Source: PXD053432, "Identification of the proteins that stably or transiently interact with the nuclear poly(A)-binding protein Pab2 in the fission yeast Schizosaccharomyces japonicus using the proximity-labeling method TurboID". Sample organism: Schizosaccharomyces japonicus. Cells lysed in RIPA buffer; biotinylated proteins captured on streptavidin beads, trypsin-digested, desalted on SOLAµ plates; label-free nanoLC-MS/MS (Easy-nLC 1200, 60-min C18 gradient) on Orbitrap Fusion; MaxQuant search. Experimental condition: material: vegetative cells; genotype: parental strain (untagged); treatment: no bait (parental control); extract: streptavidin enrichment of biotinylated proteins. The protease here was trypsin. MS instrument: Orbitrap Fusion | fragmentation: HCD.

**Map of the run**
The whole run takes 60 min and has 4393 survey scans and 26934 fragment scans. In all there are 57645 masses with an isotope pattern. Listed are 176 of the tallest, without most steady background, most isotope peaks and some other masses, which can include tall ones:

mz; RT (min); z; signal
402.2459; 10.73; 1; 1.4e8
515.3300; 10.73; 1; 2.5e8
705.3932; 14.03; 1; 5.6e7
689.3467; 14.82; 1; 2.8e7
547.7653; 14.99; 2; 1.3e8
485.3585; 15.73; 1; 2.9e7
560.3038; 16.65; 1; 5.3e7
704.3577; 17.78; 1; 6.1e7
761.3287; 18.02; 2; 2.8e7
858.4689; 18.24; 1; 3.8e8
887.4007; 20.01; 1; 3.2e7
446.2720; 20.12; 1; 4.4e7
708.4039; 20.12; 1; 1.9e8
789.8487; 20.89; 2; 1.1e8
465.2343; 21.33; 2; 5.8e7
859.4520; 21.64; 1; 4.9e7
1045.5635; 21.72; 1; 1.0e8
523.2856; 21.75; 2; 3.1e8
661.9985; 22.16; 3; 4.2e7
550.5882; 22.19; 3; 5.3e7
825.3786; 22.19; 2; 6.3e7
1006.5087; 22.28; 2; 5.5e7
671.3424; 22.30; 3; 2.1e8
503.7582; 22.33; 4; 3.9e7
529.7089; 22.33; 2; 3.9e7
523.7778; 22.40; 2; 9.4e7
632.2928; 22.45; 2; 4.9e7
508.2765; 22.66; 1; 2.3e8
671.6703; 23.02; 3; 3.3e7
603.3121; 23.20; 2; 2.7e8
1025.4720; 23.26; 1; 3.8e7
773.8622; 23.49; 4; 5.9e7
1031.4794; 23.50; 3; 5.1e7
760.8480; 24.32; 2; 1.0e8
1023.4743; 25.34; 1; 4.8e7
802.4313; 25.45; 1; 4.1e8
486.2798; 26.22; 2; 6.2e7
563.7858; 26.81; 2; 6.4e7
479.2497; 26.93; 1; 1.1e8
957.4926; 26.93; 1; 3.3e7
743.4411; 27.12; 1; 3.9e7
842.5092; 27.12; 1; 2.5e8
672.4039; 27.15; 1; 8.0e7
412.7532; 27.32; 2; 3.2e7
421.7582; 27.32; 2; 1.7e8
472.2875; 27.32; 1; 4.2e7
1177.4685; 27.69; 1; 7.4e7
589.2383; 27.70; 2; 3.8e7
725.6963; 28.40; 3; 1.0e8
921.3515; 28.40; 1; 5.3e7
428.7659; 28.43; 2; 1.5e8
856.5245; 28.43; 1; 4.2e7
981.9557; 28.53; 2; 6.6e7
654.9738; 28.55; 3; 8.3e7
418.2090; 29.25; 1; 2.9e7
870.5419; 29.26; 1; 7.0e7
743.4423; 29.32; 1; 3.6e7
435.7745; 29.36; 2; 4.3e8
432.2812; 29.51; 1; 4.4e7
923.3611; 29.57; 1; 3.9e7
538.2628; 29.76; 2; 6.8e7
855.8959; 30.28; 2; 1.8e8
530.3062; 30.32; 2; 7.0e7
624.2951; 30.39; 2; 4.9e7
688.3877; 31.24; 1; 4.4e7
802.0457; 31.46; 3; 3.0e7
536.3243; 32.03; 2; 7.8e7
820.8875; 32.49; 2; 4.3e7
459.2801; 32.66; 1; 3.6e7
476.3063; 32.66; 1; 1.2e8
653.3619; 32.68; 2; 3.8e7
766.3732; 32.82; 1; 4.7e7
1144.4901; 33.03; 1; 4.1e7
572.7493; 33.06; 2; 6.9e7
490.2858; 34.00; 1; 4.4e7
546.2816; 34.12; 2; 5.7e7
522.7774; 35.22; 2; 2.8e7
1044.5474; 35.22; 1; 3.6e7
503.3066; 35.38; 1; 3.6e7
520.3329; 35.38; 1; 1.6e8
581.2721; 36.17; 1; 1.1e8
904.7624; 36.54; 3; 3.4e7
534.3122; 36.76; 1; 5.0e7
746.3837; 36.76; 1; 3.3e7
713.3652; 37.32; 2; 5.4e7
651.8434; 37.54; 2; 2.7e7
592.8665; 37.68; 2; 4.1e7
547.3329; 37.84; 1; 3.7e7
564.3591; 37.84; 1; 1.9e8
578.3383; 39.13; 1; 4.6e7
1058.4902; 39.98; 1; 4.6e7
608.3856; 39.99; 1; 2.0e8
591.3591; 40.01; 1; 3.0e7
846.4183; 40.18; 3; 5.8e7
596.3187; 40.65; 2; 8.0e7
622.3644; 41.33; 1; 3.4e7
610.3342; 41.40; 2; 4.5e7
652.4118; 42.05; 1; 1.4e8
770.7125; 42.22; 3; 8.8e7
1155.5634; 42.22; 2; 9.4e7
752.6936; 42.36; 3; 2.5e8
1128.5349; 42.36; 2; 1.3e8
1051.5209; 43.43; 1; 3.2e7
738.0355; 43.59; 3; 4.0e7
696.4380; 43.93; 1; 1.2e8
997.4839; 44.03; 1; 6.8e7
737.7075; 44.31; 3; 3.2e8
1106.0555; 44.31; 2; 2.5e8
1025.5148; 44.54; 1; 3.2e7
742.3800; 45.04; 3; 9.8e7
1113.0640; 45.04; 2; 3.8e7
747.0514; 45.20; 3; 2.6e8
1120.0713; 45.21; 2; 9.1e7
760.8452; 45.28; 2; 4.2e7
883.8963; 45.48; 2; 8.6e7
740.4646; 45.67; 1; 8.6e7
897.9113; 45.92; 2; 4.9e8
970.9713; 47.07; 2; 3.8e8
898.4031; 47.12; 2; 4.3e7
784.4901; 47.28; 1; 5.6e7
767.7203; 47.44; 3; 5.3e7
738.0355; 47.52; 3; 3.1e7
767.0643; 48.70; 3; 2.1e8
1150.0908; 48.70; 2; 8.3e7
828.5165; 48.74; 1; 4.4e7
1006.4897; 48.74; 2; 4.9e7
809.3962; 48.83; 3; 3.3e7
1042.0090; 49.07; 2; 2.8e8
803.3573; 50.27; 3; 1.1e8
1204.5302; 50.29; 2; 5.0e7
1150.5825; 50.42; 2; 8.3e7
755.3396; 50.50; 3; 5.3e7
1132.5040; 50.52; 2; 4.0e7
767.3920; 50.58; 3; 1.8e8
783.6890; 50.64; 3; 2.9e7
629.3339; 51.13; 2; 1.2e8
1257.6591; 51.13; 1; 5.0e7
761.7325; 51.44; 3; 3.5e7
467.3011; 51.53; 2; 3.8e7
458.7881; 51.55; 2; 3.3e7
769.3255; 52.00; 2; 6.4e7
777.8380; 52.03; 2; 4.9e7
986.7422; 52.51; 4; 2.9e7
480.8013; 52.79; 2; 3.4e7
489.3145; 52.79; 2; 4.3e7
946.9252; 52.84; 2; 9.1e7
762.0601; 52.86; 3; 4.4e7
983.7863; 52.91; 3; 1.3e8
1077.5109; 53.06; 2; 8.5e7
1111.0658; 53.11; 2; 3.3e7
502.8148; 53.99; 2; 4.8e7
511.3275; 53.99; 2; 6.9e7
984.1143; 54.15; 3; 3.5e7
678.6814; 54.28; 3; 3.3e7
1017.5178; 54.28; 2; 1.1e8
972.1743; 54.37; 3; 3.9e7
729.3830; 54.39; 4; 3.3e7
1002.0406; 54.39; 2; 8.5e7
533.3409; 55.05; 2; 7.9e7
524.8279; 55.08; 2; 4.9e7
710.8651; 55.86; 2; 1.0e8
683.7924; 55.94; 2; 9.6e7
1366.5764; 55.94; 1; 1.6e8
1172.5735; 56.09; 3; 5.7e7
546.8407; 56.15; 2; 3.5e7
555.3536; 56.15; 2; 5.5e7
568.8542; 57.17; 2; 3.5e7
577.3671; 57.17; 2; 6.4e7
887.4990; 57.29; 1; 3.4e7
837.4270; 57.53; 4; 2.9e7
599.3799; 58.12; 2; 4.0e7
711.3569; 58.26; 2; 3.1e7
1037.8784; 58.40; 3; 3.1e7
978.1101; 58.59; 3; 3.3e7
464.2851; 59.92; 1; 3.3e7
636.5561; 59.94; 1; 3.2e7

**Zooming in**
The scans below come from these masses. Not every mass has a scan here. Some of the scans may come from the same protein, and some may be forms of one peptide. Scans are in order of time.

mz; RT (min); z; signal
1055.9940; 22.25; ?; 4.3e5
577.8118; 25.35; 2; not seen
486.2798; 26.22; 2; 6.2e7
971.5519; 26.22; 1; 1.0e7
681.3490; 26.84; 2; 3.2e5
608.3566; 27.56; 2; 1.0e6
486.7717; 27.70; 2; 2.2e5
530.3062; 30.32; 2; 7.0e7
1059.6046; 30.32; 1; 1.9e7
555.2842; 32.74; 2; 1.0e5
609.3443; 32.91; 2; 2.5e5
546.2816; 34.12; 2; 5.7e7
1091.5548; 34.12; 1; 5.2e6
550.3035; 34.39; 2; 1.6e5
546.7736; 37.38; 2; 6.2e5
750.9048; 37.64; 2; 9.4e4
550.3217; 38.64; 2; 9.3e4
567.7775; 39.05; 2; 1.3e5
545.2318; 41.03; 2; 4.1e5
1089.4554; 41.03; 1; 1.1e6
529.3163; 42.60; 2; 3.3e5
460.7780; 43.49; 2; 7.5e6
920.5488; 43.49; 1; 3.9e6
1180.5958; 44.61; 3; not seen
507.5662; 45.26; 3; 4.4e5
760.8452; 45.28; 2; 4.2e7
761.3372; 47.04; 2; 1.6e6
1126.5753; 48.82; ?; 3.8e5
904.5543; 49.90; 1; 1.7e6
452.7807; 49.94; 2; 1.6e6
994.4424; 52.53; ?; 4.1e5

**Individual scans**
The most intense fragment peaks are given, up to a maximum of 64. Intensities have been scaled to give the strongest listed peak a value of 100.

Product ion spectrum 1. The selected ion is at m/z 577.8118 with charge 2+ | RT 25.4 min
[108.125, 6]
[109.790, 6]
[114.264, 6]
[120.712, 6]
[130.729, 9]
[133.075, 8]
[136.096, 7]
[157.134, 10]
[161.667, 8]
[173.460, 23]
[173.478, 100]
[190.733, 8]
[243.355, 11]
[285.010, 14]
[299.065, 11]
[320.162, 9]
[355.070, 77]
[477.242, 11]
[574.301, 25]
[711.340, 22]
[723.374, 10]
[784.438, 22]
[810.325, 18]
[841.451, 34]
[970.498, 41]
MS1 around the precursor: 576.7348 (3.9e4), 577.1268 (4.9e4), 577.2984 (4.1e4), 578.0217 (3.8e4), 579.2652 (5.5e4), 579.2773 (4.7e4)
Assigned peaks: {"y5": 574.301, "y7 +PI": 784.438, "y8 +G": 841.451, "y9 +E": 970.498, "y9-NH3²⁺": 477.242, "a2": 157.134}
Call: AIEGPIAEQAR
Assignment confidence: 0.90
Lower-ranked matches: none close
From: 26S proteasome regulatory subunit RPN1 (mts4, B6K4S6)

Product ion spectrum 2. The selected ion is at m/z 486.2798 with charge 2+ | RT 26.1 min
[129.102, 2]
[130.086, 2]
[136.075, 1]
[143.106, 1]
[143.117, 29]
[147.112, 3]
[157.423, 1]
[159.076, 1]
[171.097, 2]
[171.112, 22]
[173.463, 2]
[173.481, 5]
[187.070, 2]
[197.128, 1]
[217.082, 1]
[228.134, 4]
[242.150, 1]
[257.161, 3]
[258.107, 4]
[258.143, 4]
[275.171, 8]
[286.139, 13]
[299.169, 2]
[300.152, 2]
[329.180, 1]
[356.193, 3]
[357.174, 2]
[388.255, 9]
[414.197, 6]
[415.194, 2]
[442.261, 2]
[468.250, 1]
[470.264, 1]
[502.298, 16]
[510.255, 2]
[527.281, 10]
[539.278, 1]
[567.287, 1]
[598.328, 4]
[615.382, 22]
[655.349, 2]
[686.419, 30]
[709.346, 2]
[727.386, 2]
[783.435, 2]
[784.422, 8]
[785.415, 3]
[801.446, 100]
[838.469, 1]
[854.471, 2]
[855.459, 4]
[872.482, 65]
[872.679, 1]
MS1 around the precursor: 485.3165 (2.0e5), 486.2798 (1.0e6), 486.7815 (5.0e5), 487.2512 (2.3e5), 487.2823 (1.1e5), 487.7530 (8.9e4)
Assigned peaks: {"y1 +K": 147.112, "y2 +Q": 275.171, "y3 +L": 388.255, "y4 +N": 502.298, "y5 +L": 615.382, "y6 +A": 686.419, "y7 +D": 801.446, "y8 +A": 872.482, "b2 +VA": 171.112, "b3 +D": 286.139, "b4 +A": 357.174, "b5 +L": 470.264, "y1-H2O": 129.102, "y1-NH3": 130.086, "y2-H2O": 257.161, "y7-H2O": 783.435, "y7-NH3": 784.422, "y8-H2O": 854.471, "y8-NH3": 855.459, "a2": 143.117, "a3": 258.143, "a4": 329.180, "internal-AD-CO": 159.076, "internal-AD": 187.070, "internal-LN": 228.134, "internal-LQ": 242.150, "internal-ADA": 258.107, "internal-ALN": 299.169, "internal-DAL": 300.152, "internal-NLQ": 356.193, "internal-DALN": 414.197}
Call: VADALNLQK
Assignment confidence: 0.99
Lower-ranked matches: none close
From: Reticulon-like protein (rtn1, B6JZ25)

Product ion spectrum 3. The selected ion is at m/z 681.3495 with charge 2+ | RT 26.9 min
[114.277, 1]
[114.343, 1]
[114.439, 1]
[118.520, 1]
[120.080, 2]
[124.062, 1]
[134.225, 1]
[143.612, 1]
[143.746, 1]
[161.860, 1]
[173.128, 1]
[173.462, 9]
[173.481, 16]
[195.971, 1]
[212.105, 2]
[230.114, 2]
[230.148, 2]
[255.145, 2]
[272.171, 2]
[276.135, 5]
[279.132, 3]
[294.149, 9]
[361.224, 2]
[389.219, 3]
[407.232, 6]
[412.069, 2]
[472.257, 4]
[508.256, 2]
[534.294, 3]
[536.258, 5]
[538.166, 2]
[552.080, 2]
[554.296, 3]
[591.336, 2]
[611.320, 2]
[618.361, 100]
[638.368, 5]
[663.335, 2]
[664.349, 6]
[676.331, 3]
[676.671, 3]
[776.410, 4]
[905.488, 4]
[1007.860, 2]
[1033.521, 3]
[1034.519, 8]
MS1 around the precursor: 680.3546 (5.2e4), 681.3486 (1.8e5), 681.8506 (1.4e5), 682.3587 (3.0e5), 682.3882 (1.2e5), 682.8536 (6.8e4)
Assigned peaks: {"y5": 534.294, "y6 +E": 663.335, "y7 +L": 776.410, "y9 +EQ": 1033.521, "b3 +GAT": 230.114, "y9-H2O²⁺": 508.256, "b3-H2O": 212.105}
Call: GATVEQLESQTAK
Assignment confidence: 0.90
Lower-ranked matches: none close
From: leucine--tRNA ligase (lrs1, B6JZH5)

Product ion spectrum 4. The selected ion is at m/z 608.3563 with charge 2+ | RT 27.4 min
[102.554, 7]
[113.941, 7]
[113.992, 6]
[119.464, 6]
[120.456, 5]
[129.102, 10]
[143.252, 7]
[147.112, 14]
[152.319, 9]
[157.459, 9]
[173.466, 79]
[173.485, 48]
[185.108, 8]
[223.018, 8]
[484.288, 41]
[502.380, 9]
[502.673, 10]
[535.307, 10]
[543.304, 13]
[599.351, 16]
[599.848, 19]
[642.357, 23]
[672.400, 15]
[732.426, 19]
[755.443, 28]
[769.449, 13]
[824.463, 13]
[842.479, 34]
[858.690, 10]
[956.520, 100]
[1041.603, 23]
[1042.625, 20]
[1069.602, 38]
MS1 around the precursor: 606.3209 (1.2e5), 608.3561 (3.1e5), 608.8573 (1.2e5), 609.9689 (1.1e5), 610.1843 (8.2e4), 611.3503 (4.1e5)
Assigned peaks: {"y1 +K": 147.112, "y7": 732.426, "b4": 484.288, "b6 +GT": 642.357, "b7 +L": 755.443, "b8 +S": 842.479, "b9 +N": 956.520, "b10 +I": 1069.602, "b10²⁺": 535.307, "y1-H2O": 129.102, "y10-H2O": 1041.603, "b8-H2O": 824.463, "precursor-H2O²⁺": 599.351, "precursor-NH3²⁺": 599.848}
Call: RVIDGTLSNIK
Assignment confidence: 0.99
Lower-ranked matches: none close
From: Reticulon-like protein (rtn1, B6JZ25)

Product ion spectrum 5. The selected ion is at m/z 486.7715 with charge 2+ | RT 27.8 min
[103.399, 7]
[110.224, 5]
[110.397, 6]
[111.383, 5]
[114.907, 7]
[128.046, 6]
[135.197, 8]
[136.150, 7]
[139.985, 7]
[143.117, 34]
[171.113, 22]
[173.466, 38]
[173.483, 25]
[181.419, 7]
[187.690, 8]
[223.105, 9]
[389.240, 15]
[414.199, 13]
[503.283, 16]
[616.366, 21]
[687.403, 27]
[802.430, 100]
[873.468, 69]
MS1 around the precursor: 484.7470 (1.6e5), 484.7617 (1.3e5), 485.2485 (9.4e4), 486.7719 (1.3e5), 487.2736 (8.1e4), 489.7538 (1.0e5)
Relative to scan 2, the neutral mass is about 0.98 Da heavier. Recurring here: scan 2's b2. Shifted by that mass: scan 2's y3 to 389.240, y4 to 503.283, y5 to 616.366, y6 to 687.403, y7 to 802.430.
Assigned peaks: {"y3 +LQ[Deamidated]K": 389.240, "y4 +N": 503.283, "y5 +L": 616.366, "y6 +A": 687.403, "y7 +D": 802.430, "y8 +A": 873.468, "b2 +VA": 171.113, "a2": 143.117, "internal-DALN": 414.199}
Call: VADALNLQ[Deamidated]K
Assignment confidence: 0.75
Lower-ranked matches: VADALN[Deamidated]LQK, probability 0.20
From: Reticulon-like protein (rtn1, B6JZ25)

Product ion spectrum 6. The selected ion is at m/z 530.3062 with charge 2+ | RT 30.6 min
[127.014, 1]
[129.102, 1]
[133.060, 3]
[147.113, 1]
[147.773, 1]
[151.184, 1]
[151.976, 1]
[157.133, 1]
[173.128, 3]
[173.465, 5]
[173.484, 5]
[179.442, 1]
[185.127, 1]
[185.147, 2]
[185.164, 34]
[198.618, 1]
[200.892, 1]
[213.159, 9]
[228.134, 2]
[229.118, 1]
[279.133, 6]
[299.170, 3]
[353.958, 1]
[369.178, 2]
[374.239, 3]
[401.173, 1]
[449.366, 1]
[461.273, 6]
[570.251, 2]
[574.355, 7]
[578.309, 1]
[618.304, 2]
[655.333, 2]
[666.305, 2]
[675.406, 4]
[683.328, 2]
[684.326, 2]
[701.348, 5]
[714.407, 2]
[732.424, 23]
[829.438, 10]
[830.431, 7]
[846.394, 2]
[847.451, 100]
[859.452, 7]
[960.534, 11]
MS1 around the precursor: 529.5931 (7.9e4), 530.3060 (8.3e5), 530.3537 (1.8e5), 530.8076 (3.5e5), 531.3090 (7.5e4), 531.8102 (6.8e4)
Assigned peaks: {"y1 +K": 147.113, "y3 +NI": 374.239, "y4 +S": 461.273, "y5 +L": 574.355, "y6 +T": 675.406, "y7 +G": 732.424, "y8 +D": 847.451, "y9 +I": 960.534, "b2 +VI": 213.159, "y1-H2O": 129.102, "y7-H2O": 714.407, "y8-H2O": 829.438, "y8-NH3": 830.431, "a2": 185.164, "internal-NI": 228.134, "internal-ID": 229.118}
Call: VIDGTLSNIK
Assignment confidence: 0.99
Lower-ranked matches: none close
From: Reticulon-like protein (rtn1, B6JZ25)

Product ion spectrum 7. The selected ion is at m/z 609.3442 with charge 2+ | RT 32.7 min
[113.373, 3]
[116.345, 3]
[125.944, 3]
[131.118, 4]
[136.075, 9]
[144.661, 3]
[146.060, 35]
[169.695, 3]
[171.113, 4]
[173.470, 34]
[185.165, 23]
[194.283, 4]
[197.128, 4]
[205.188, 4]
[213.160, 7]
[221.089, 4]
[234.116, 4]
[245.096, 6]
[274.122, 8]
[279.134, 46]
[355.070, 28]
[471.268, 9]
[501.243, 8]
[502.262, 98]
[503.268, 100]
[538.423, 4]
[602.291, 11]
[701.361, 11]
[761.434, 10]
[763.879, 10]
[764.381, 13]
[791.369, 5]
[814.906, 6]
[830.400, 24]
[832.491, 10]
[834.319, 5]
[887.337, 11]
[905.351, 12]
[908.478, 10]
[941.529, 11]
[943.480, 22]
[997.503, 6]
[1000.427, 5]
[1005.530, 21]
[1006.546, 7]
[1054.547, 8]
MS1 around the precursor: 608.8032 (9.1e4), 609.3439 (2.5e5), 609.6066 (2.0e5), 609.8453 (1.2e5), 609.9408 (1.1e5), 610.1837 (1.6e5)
Assigned peaks: {"y8": 908.478, "y9 +P": 1005.530, "y9²⁺": 503.268, "b2 +VL": 213.160, "y9-CH4SO": 941.529, "y9-CH4SO²⁺": 471.268, "a2": 185.165}
Call: VLPM[Oxidation]ETVLATK
Assignment confidence: 0.45
Lower-ranked matches: none close
From: leucine--tRNA ligase (lrs1, B6JZH5), if the peptide is right

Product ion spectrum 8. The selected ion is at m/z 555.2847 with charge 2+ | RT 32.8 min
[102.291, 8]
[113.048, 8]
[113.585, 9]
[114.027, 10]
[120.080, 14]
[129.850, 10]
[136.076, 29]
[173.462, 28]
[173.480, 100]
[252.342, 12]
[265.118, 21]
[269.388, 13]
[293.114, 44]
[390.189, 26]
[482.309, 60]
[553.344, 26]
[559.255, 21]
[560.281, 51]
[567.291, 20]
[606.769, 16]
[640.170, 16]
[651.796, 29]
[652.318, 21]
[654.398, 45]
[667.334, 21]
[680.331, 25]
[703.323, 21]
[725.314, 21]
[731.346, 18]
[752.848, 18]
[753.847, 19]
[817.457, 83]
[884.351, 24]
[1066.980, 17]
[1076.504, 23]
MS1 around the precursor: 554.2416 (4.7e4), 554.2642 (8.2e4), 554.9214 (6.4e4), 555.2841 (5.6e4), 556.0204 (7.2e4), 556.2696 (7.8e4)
Assigned peaks: {"y4": 482.309, "y5 +A": 553.344, "y6 +T": 654.398, "y7 +Y": 817.457, "b2 +YE": 293.114, "b6": 725.314, "a2": 265.118, "Y immonium": 136.076}
Call: YEYTAPLPR
Assignment confidence: 0.99
Lower-ranked matches: none close
From: Dolichyl-diphosphooligosaccharide--protein glycosyltransferase subunit 1 (ost1, B6JX81)

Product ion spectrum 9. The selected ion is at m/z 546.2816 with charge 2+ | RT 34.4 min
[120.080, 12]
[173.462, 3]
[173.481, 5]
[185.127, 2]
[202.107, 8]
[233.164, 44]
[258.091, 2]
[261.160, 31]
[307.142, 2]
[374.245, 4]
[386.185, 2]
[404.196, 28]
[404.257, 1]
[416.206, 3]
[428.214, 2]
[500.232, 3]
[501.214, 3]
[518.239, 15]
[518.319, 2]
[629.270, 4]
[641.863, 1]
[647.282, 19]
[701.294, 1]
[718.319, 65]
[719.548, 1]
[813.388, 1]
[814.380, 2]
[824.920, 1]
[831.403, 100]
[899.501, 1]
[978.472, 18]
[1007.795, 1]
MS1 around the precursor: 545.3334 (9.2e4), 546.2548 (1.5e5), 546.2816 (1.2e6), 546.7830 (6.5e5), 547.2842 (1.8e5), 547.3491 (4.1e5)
Assigned peaks: {"y2 +C[Carbamidomethyl]K": 307.142, "y3 +P": 404.196, "y4 +N": 518.239, "y5 +E": 647.282, "y6 +A": 718.319, "y7 +L": 831.403, "y7²⁺": 416.206, "y8 +F": 978.472, "b2 +LF": 261.160, "b3 +L": 374.245, "y3-H2O": 386.185, "y4-H2O": 500.232, "y4-NH3": 501.214, "y5-H2O": 629.270, "y6-NH3": 701.294, "y7-H2O": 813.388, "y7-NH3": 814.380, "a2": 233.164, "internal-LA": 185.127, "internal-PC[Carbamidomethyl]": 258.091, "internal-LAEN": 428.214, "F immonium": 120.080}
Call: LFLAENPC[Carbamidomethyl]K
Assignment confidence: 0.99
Lower-ranked matches: none close
From: Reticulon-like protein (rtn1, B6JZ25)

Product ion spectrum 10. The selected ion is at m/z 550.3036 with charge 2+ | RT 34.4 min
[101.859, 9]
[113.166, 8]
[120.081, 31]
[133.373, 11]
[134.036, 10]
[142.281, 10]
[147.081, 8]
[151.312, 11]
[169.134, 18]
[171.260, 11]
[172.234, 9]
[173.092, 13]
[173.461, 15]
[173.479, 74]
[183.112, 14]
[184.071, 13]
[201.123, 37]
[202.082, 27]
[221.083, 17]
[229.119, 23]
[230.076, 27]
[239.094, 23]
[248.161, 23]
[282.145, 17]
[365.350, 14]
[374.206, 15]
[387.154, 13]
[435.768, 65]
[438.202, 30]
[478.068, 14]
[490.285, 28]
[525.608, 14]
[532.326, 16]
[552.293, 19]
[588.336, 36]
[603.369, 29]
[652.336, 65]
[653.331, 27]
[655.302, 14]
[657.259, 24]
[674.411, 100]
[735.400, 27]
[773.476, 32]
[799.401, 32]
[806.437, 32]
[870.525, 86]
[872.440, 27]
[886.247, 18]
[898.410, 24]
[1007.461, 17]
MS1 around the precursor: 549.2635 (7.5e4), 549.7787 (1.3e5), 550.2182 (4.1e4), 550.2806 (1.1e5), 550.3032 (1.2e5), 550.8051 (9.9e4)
Assigned peaks: {"y2 +TK": 248.161, "y4 +IE": 490.285, "y5 +I": 603.369, "y6 +A": 674.411, "y7 +V": 773.476, "y8 +P": 870.525, "y8²⁺": 435.768, "b2 +ND": 230.076, "a2": 202.082}
Call: NDPVAIIETK
Assignment confidence: 0.99
Lower-ranked matches: none close
From: leucine--tRNA ligase (lrs1, B6JZH5)

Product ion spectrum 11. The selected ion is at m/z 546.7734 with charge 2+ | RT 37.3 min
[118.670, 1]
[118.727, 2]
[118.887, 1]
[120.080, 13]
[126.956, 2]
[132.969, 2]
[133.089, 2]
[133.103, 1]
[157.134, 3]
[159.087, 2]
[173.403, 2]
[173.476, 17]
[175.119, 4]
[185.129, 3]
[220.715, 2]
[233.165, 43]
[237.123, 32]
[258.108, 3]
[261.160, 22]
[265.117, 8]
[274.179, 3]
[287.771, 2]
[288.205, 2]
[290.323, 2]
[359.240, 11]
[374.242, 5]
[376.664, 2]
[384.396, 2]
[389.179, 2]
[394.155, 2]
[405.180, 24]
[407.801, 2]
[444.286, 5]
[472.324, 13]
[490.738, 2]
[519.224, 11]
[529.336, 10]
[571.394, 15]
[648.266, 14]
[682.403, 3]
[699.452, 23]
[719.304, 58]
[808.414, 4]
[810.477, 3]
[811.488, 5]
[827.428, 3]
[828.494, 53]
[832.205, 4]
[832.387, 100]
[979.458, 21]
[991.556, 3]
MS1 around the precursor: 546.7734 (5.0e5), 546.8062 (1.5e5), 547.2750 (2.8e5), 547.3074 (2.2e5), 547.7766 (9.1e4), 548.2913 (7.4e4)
Assigned peaks: none made
Call: not identified

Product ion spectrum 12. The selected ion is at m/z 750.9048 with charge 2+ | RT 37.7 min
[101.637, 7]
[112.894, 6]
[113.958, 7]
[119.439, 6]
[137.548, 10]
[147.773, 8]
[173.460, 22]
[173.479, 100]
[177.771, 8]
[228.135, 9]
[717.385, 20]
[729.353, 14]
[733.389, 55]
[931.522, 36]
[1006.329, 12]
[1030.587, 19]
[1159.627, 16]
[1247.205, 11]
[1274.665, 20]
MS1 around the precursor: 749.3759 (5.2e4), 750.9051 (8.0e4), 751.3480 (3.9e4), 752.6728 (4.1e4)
Assigned peaks: {"y6": 717.385, "y8 +TL": 931.522, "y9 +V": 1030.587, "y10 +E": 1159.627, "b2 +VQ": 228.135}
Call: VQNEVTLTAEQLR
Assignment confidence: 0.90
Lower-ranked matches: none close
From: 19S proteasome regulatory subunit Rpn11 (rpn11, B6K1H1)

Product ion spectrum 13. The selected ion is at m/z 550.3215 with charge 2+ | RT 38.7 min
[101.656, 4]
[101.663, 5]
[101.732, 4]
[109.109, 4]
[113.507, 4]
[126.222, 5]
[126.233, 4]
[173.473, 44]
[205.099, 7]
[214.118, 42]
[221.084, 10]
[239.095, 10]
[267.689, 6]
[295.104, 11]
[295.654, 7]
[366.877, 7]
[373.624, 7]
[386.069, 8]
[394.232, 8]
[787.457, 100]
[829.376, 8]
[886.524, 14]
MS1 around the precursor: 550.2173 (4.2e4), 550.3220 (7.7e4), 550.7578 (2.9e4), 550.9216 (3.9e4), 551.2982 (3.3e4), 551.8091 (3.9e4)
Assigned peaks: {"y7": 787.457, "y7²⁺": 394.232, "y8 +V": 886.524, "b2 +VN": 214.118}
Call: VNVPTELSLK
Assignment confidence: 0.60
Lower-ranked matches: none close
From: Dolichyl-diphosphooligosaccharide--protein glycosyltransferase subunit 1 (ost1, B6JX81), if the peptide is right

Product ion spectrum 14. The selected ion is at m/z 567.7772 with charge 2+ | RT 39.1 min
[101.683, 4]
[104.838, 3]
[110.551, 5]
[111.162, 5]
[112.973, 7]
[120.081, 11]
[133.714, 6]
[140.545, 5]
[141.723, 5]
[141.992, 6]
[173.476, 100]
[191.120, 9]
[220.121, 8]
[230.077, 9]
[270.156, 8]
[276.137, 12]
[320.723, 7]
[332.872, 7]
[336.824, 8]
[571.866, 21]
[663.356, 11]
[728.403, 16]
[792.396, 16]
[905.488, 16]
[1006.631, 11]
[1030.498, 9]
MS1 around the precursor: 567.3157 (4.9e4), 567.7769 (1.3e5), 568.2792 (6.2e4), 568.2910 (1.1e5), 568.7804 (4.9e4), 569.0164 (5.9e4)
Assigned peaks: {"y5": 663.356, "y6 +E": 792.396, "y7 +L": 905.488, "b2 +ND": 230.077}
Call: NDLEM[Oxidation]LVER
Assignment confidence: 0.90
Lower-ranked matches: none close
From: 26S proteasome regulatory subunit RPN1 (mts4, B6K4S6)

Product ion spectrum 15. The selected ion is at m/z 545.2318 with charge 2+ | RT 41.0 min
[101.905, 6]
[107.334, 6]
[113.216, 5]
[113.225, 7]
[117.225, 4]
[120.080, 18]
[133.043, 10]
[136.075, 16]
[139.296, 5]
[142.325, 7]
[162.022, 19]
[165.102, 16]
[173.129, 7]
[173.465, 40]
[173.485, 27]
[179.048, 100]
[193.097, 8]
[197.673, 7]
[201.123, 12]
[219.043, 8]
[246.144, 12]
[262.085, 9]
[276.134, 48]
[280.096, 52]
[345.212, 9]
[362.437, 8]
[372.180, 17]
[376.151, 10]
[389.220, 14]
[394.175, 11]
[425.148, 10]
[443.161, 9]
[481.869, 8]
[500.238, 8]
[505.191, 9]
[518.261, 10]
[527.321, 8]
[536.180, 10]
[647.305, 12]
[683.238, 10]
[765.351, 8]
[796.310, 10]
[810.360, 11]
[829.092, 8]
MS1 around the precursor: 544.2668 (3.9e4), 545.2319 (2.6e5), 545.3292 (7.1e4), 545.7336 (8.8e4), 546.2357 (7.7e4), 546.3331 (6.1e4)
Assigned peaks: {"y1 +C[Carbamidomethyl]": 179.048, "y2 +T": 280.096, "y3 +Y": 443.161, "b2 +FQ": 276.134, "b3 +I": 389.220, "b4 +E": 518.261, "b5 +E": 647.305, "b6 +Y": 810.360, "y2-H2O": 262.085, "y3-H2O": 425.148, "y5-H2O": 683.238, "y6-H2O": 796.310, "internal-IEE": 372.180, "internal-QIEE": 500.238, "F immonium": 120.080, "C(cam) immonium": 133.043, "Y immonium": 136.075}
Call: FQIEEYTC[Carbamidomethyl]
Assignment confidence: 0.99
Lower-ranked matches: none close
From: Reticulon-like protein (rtn1, B6JZ25)

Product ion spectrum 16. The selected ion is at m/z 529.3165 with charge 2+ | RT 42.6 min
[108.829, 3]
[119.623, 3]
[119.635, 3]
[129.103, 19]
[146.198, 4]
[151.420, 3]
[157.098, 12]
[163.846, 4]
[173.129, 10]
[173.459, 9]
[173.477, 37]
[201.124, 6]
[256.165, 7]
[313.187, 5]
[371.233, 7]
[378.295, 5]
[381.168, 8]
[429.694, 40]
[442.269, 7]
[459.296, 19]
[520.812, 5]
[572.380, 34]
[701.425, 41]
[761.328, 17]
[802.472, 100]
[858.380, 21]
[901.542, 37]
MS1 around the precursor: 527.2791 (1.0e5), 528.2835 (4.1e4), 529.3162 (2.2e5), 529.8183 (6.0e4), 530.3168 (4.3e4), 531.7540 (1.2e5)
Assigned peaks: {"y4": 459.296, "y5 +L": 572.380, "y6 +E": 701.425, "y7 +T": 802.472, "y8 +V": 901.542, "b2 +GV": 157.098, "b3 +V": 256.165, "y3-NH3": 371.233, "y4-NH3": 442.269, "a2": 129.103, "precursor-NH3²⁺": 520.812, "internal-VT-CO": 173.129, "internal-VT": 201.124, "internal-LAQ": 313.187}
Call: GVVTELAQLK
Assignment confidence: 0.99
Lower-ranked matches: none close
From: leucine--tRNA ligase (lrs1, B6JZH5)

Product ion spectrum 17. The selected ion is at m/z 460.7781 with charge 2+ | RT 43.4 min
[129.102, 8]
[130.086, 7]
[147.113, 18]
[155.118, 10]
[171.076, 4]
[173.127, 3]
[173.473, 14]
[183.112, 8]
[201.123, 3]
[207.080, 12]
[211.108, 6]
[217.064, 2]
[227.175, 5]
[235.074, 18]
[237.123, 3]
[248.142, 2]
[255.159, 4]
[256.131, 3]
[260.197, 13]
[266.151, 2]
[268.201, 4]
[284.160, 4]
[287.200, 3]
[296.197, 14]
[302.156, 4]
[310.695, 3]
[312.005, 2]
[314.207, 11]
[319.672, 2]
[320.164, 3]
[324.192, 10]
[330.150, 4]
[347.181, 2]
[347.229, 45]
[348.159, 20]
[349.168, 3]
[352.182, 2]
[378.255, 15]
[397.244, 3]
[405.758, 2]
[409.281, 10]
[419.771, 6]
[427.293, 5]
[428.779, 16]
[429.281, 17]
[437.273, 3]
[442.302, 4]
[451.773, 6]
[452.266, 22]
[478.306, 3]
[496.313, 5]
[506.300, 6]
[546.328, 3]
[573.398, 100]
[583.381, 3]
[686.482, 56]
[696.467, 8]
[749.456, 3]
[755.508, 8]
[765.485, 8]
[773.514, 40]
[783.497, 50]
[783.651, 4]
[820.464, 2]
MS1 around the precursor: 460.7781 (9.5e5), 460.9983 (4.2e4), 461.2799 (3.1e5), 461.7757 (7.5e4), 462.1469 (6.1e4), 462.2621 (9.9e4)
Assigned peaks: {"y1 +K": 147.113, "y2 +L": 260.197, "y3 +S": 347.229, "y5 +LL": 573.398, "y5²⁺": 287.200, "y6 +L": 686.482, "y7 +S": 773.514, "b2 +M[Oxidation]S": 235.074, "b3 +L": 348.159, "y1-H2O": 129.102, "y1-NH3": 130.086, "y4-H2O": 442.302, "y7-H2O": 755.508, "y7-H2O²⁺": 378.255, "b2-CH4SO": 171.076, "b2-H2O": 217.064, "b3-CH4SO": 284.160, "b3-H2O": 330.150, "b4-CH4SO": 397.244, "a2": 207.080, "a3": 320.164, "precursor-CH4SO²⁺": 428.779, "precursor-H2O²⁺": 451.773, "precursor-NH3²⁺": 452.266, "internal-SL-CO": 173.127, "internal-SL-H2O": 183.112, "internal-SL": 201.123, "internal-LL": 227.175, "internal-SLL-H2O": 296.197, "internal-SLL": 314.207, "internal-SLLL": 427.293, "precursor-CH4SO²⁺ 13C": 429.281}
Call: M[Oxidation]SLLLSLK
Assignment confidence: 0.99
Lower-ranked matches: none close
From: Reticulon-like protein (rtn1, B6JZ25)

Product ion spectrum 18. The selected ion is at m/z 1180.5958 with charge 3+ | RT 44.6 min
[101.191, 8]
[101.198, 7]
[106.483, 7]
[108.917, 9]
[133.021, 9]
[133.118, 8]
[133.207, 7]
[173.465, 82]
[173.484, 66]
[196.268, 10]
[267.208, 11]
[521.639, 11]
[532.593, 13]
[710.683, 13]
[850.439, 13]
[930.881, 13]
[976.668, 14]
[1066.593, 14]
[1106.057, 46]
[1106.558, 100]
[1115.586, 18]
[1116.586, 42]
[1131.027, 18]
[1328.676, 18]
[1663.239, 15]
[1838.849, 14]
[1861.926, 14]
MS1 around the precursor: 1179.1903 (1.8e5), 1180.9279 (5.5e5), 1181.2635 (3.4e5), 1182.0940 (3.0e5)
Assigned peaks: none made
Call: unknown

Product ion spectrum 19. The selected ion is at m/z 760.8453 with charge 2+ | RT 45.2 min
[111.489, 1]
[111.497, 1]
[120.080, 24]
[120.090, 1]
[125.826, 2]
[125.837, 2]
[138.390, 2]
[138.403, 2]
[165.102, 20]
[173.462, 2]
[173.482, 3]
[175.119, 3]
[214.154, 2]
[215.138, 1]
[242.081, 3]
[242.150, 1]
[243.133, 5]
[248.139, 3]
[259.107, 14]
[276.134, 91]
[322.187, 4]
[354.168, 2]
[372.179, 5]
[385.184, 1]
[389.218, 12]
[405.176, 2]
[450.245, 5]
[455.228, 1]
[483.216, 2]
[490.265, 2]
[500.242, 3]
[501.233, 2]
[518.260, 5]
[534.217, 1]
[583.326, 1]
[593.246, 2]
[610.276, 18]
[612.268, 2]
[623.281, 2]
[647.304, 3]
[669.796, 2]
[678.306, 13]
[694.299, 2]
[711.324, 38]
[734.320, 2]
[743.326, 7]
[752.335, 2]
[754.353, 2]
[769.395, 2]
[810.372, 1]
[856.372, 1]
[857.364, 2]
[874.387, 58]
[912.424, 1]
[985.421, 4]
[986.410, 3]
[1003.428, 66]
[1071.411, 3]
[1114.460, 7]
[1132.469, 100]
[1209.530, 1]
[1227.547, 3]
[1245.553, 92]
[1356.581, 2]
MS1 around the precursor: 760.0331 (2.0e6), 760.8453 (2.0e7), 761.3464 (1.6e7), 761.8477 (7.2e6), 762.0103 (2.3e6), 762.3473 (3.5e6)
Relative to scan 15, the neutral mass is about 431.23 Da heavier. The peaks in common include scan 15's b2, b3, b4, b5 and b6. Shifted by that mass: scan 15's y1 to 610.276 (y4 here), y2 to 711.324 (y5 here), y3 to 874.387 (y6 here).
Assigned peaks: {"y1 +R": 175.119, "y2 +F": 322.187, "y3 +Q": 450.245, "y4 +C[Carbamidomethyl]": 610.276, "y5 +T": 711.324, "y6 +Y": 874.387, "y7 +E": 1003.428, "y8 +E": 1132.469, "y9 +I": 1245.553, "y9²⁺": 623.281, "b2 +FQ": 276.134, "b3 +I": 389.218, "b4 +E": 518.260, "b5 +E": 647.304, "b6 +Y": 810.372, "y4-NH3": 593.246, "y5-NH3": 694.299, "y6-H2O": 856.372, "y6-NH3": 857.364, "y7-H2O": 985.421, "y7-NH3": 986.410, "y8-H2O": 1114.460, "y9-H2O": 1227.547, "y10-NH3": 1356.581, "y10-H2O²⁺": 678.306, "b2-NH3": 259.107, "b4-NH3": 501.233, "a2": 248.139, "a4": 490.265, "precursor-NH3²⁺": 752.335, "internal-QI-CO": 214.154, "internal-IE-CO": 215.138, "internal-QI": 242.150, "internal-IE": 243.133, "internal-IEE-H2O": 354.168, "internal-IEE": 372.179, "F immonium": 120.080}
Call: FQIEEYTC[Carbamidomethyl]QFR
Assignment confidence: 0.99
Lower-ranked matches: none close
From: Reticulon-like protein (rtn1, B6JZ25)

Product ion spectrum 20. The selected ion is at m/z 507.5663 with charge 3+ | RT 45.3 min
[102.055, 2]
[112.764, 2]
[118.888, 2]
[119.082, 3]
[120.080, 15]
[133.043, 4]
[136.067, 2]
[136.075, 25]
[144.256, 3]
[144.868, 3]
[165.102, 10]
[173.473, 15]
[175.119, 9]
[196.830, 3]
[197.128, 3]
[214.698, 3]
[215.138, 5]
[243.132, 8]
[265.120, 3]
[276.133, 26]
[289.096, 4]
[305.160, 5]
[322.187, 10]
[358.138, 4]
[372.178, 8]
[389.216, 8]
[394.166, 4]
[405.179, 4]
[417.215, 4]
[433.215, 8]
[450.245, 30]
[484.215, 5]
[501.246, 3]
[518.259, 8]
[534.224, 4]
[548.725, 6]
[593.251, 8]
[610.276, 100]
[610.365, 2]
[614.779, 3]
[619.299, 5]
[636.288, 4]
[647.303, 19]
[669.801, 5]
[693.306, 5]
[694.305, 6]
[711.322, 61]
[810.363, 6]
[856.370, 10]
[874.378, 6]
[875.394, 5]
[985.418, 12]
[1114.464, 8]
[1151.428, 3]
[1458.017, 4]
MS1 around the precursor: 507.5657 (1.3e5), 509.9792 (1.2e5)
The same neutral mass as scan 19, in a different charge state and at about the same time. Shared peaks include that scan's b5, b6, y1, y2, y3, y4, y5 and y6.
Assigned peaks: {"y1 +R": 175.119, "y2 +F": 322.187, "y3 +Q": 450.245, "y4 +C[Carbamidomethyl]": 610.276, "y5 +T": 711.322, "y6 +Y": 874.378, "b2 +FQ": 276.133, "b3 +I": 389.216, "b4 +E": 518.259, "b5 +E": 647.303, "b6 +Y": 810.363, "y2-NH3": 305.160, "y3-NH3": 433.215, "y4-NH3": 593.251, "y5-H2O": 693.306, "y6-H2O": 856.370, "y7-H2O": 985.418, "y8-H2O": 1114.464, "internal-IE-CO": 215.138, "internal-IE": 243.132, "internal-YT": 265.120, "internal-C[Carbamidomethyl]Q": 289.096, "internal-IEE": 372.178, "E immonium": 102.055, "F immonium": 120.080, "C(cam) immonium": 133.043, "Y immonium": 136.075}
Call: FQIEEYTC[Carbamidomethyl]QFR
Assignment confidence: 0.99
Lower-ranked matches: none close
From: Reticulon-like protein (rtn1, B6JZ25)

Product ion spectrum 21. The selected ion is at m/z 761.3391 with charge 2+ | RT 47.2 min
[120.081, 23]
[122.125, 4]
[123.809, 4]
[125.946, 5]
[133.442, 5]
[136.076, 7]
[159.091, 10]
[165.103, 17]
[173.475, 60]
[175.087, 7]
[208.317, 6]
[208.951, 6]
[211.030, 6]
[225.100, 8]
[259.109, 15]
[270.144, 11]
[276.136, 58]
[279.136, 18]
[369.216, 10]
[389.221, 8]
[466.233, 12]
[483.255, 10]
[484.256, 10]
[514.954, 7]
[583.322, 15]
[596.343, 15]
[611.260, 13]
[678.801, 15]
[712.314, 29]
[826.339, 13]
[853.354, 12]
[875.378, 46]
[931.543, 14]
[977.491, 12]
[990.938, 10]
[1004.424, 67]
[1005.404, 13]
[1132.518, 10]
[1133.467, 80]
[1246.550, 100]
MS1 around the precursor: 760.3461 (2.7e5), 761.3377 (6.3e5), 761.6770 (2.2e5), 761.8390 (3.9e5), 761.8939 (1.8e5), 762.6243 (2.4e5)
Against scan 20, this peptide measures about 0.99 Da heavier. Recurring here: scan 20's b2 and b3. Shifted by that mass: scan 20's y4 to 611.260, y5 to 712.314, y6 to 875.378.
Assigned peaks: {"y4": 611.260, "y5 +T": 712.314, "y6 +Y": 875.378, "y7 +E": 1004.424, "y8 +E": 1133.467, "y9 +I": 1246.550, "b2 +FQ": 276.136, "b3 +I": 389.221, "y10-H2O²⁺": 678.801, "b2-NH3": 259.109, "F immonium": 120.081, "Y immonium": 136.076}
Call: FQIEEYTC[Carbamidomethyl]Q[Deamidated]FR
Assignment confidence: 0.95
Lower-ranked matches: none close
From: Reticulon-like protein (rtn1, B6JZ25)

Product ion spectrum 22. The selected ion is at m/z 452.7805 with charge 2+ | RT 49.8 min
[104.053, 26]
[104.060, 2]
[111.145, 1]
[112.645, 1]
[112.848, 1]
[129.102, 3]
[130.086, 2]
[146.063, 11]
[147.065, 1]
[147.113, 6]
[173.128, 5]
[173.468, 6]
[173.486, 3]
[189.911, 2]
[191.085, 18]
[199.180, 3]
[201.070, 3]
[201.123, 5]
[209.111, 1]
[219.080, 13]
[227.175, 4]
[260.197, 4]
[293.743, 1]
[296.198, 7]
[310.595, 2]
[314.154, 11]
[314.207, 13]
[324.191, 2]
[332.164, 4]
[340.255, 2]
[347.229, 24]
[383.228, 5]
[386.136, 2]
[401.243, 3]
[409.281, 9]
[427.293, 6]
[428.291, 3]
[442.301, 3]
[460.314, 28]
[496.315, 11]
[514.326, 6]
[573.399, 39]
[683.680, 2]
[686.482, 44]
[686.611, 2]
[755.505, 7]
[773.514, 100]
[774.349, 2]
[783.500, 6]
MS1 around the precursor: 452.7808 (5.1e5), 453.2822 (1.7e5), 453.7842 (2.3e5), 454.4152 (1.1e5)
Compared with scan 17, this peptide measures about 16.00 Da lighter. Shared peaks include that scan's y1, y2, y3, y5, y6 and y7. Shifted by that mass: that scan's b2 to 219.080, b3 to 332.164.
Assigned peaks: {"y1 +K": 147.113, "y2 +L": 260.197, "y3 +S": 347.229, "y4 +L": 460.314, "y5 +L": 573.399, "y6 +L": 686.482, "y7 +S": 773.514, "b2 +MS": 219.080, "b3 +L": 332.164, "y1-H2O": 129.102, "y1-NH3": 130.086, "y4-H2O": 442.301, "y7-H2O": 755.505, "b2-H2O": 201.070, "b3-H2O": 314.154, "a2": 191.085, "internal-SL-CO": 173.128, "internal-LL-CO": 199.180, "internal-SL": 201.123, "internal-LL": 227.175, "internal-SLL-H2O": 296.198, "internal-SLL": 314.207, "internal-SLLL": 427.293, "M immonium": 104.053}
Call: MSLLLSLK
Assignment confidence: 0.99
Lower-ranked matches: none close
From: Reticulon-like protein (rtn1, B6JZ25)

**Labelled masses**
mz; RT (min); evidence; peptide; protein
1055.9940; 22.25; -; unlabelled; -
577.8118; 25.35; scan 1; AIEGPIAEQAR; mts4
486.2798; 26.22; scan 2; VADALNLQK; rtn1
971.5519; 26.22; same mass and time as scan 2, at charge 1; VADALNLQK; rtn1
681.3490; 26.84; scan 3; GATVEQLESQTAK; lrs1
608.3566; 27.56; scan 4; RVIDGTLSNIK; rtn1
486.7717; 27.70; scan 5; VADALNLQ[Deamidated]K (site uncertain); rtn1
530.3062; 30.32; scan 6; VIDGTLSNIK; rtn1
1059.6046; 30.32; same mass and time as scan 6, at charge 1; VIDGTLSNIK; rtn1
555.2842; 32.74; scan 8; YEYTAPLPR; ost1
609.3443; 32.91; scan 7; VLPM[Oxidation]ETVLATK (only a guess); lrs1, if the peptide is right
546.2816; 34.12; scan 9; LFLAENPC[Carbamidomethyl]K; rtn1
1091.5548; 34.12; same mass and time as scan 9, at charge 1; LFLAENPC[Carbamidomethyl]K; rtn1
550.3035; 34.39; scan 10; NDPVAIIETK; lrs1
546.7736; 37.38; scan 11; unlabelled; -
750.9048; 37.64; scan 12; VQNEVTLTAEQLR; rpn11
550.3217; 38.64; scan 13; VNVPTELSLK (uncertain); ost1, if the peptide is right
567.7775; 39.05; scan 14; NDLEM[Oxidation]LVER; mts4
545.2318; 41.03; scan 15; FQIEEYTC[Carbamidomethyl]; rtn1
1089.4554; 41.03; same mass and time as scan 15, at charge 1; FQIEEYTC[Carbamidomethyl]; rtn1
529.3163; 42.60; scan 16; GVVTELAQLK; lrs1
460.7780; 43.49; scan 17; M[Oxidation]SLLLSLK; rtn1
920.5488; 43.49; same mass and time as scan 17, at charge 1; M[Oxidation]SLLLSLK; rtn1
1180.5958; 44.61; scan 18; unlabelled; -
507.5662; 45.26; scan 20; FQIEEYTC[Carbamidomethyl]QFR; rtn1
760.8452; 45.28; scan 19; FQIEEYTC[Carbamidomethyl]QFR; rtn1
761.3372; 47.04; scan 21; FQIEEYTC[Carbamidomethyl]Q[Deamidated]FR; rtn1
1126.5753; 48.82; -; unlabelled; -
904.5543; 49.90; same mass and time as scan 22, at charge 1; MSLLLSLK; rtn1
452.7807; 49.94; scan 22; MSLLLSLK; rtn1
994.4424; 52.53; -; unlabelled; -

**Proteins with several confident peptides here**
- Scans 1 and 14: 2 peptides of 26S proteasome regulatory subunit RPN1 (mts4, B6K4S6). These scans cover residues 53-61 and 579-589 of its 889 residues.
- Scans 2, 4, 5, 6, 9, 15, 17, 19, 20, 21 and 22: 7 peptides of Reticulon-like protein (rtn1, B6JZ25). These scans cover residues 328-336, 350-357, 379-400 and 414-422 of its 425 residues.
- Scans 3, 10 and 16: 3 peptides of leucine--tRNA ligase (lrs1, B6JZH5). These scans cover residues 5-17, 374-383 and 452-461 of its 1112 residues. Scan 7 may belong here too.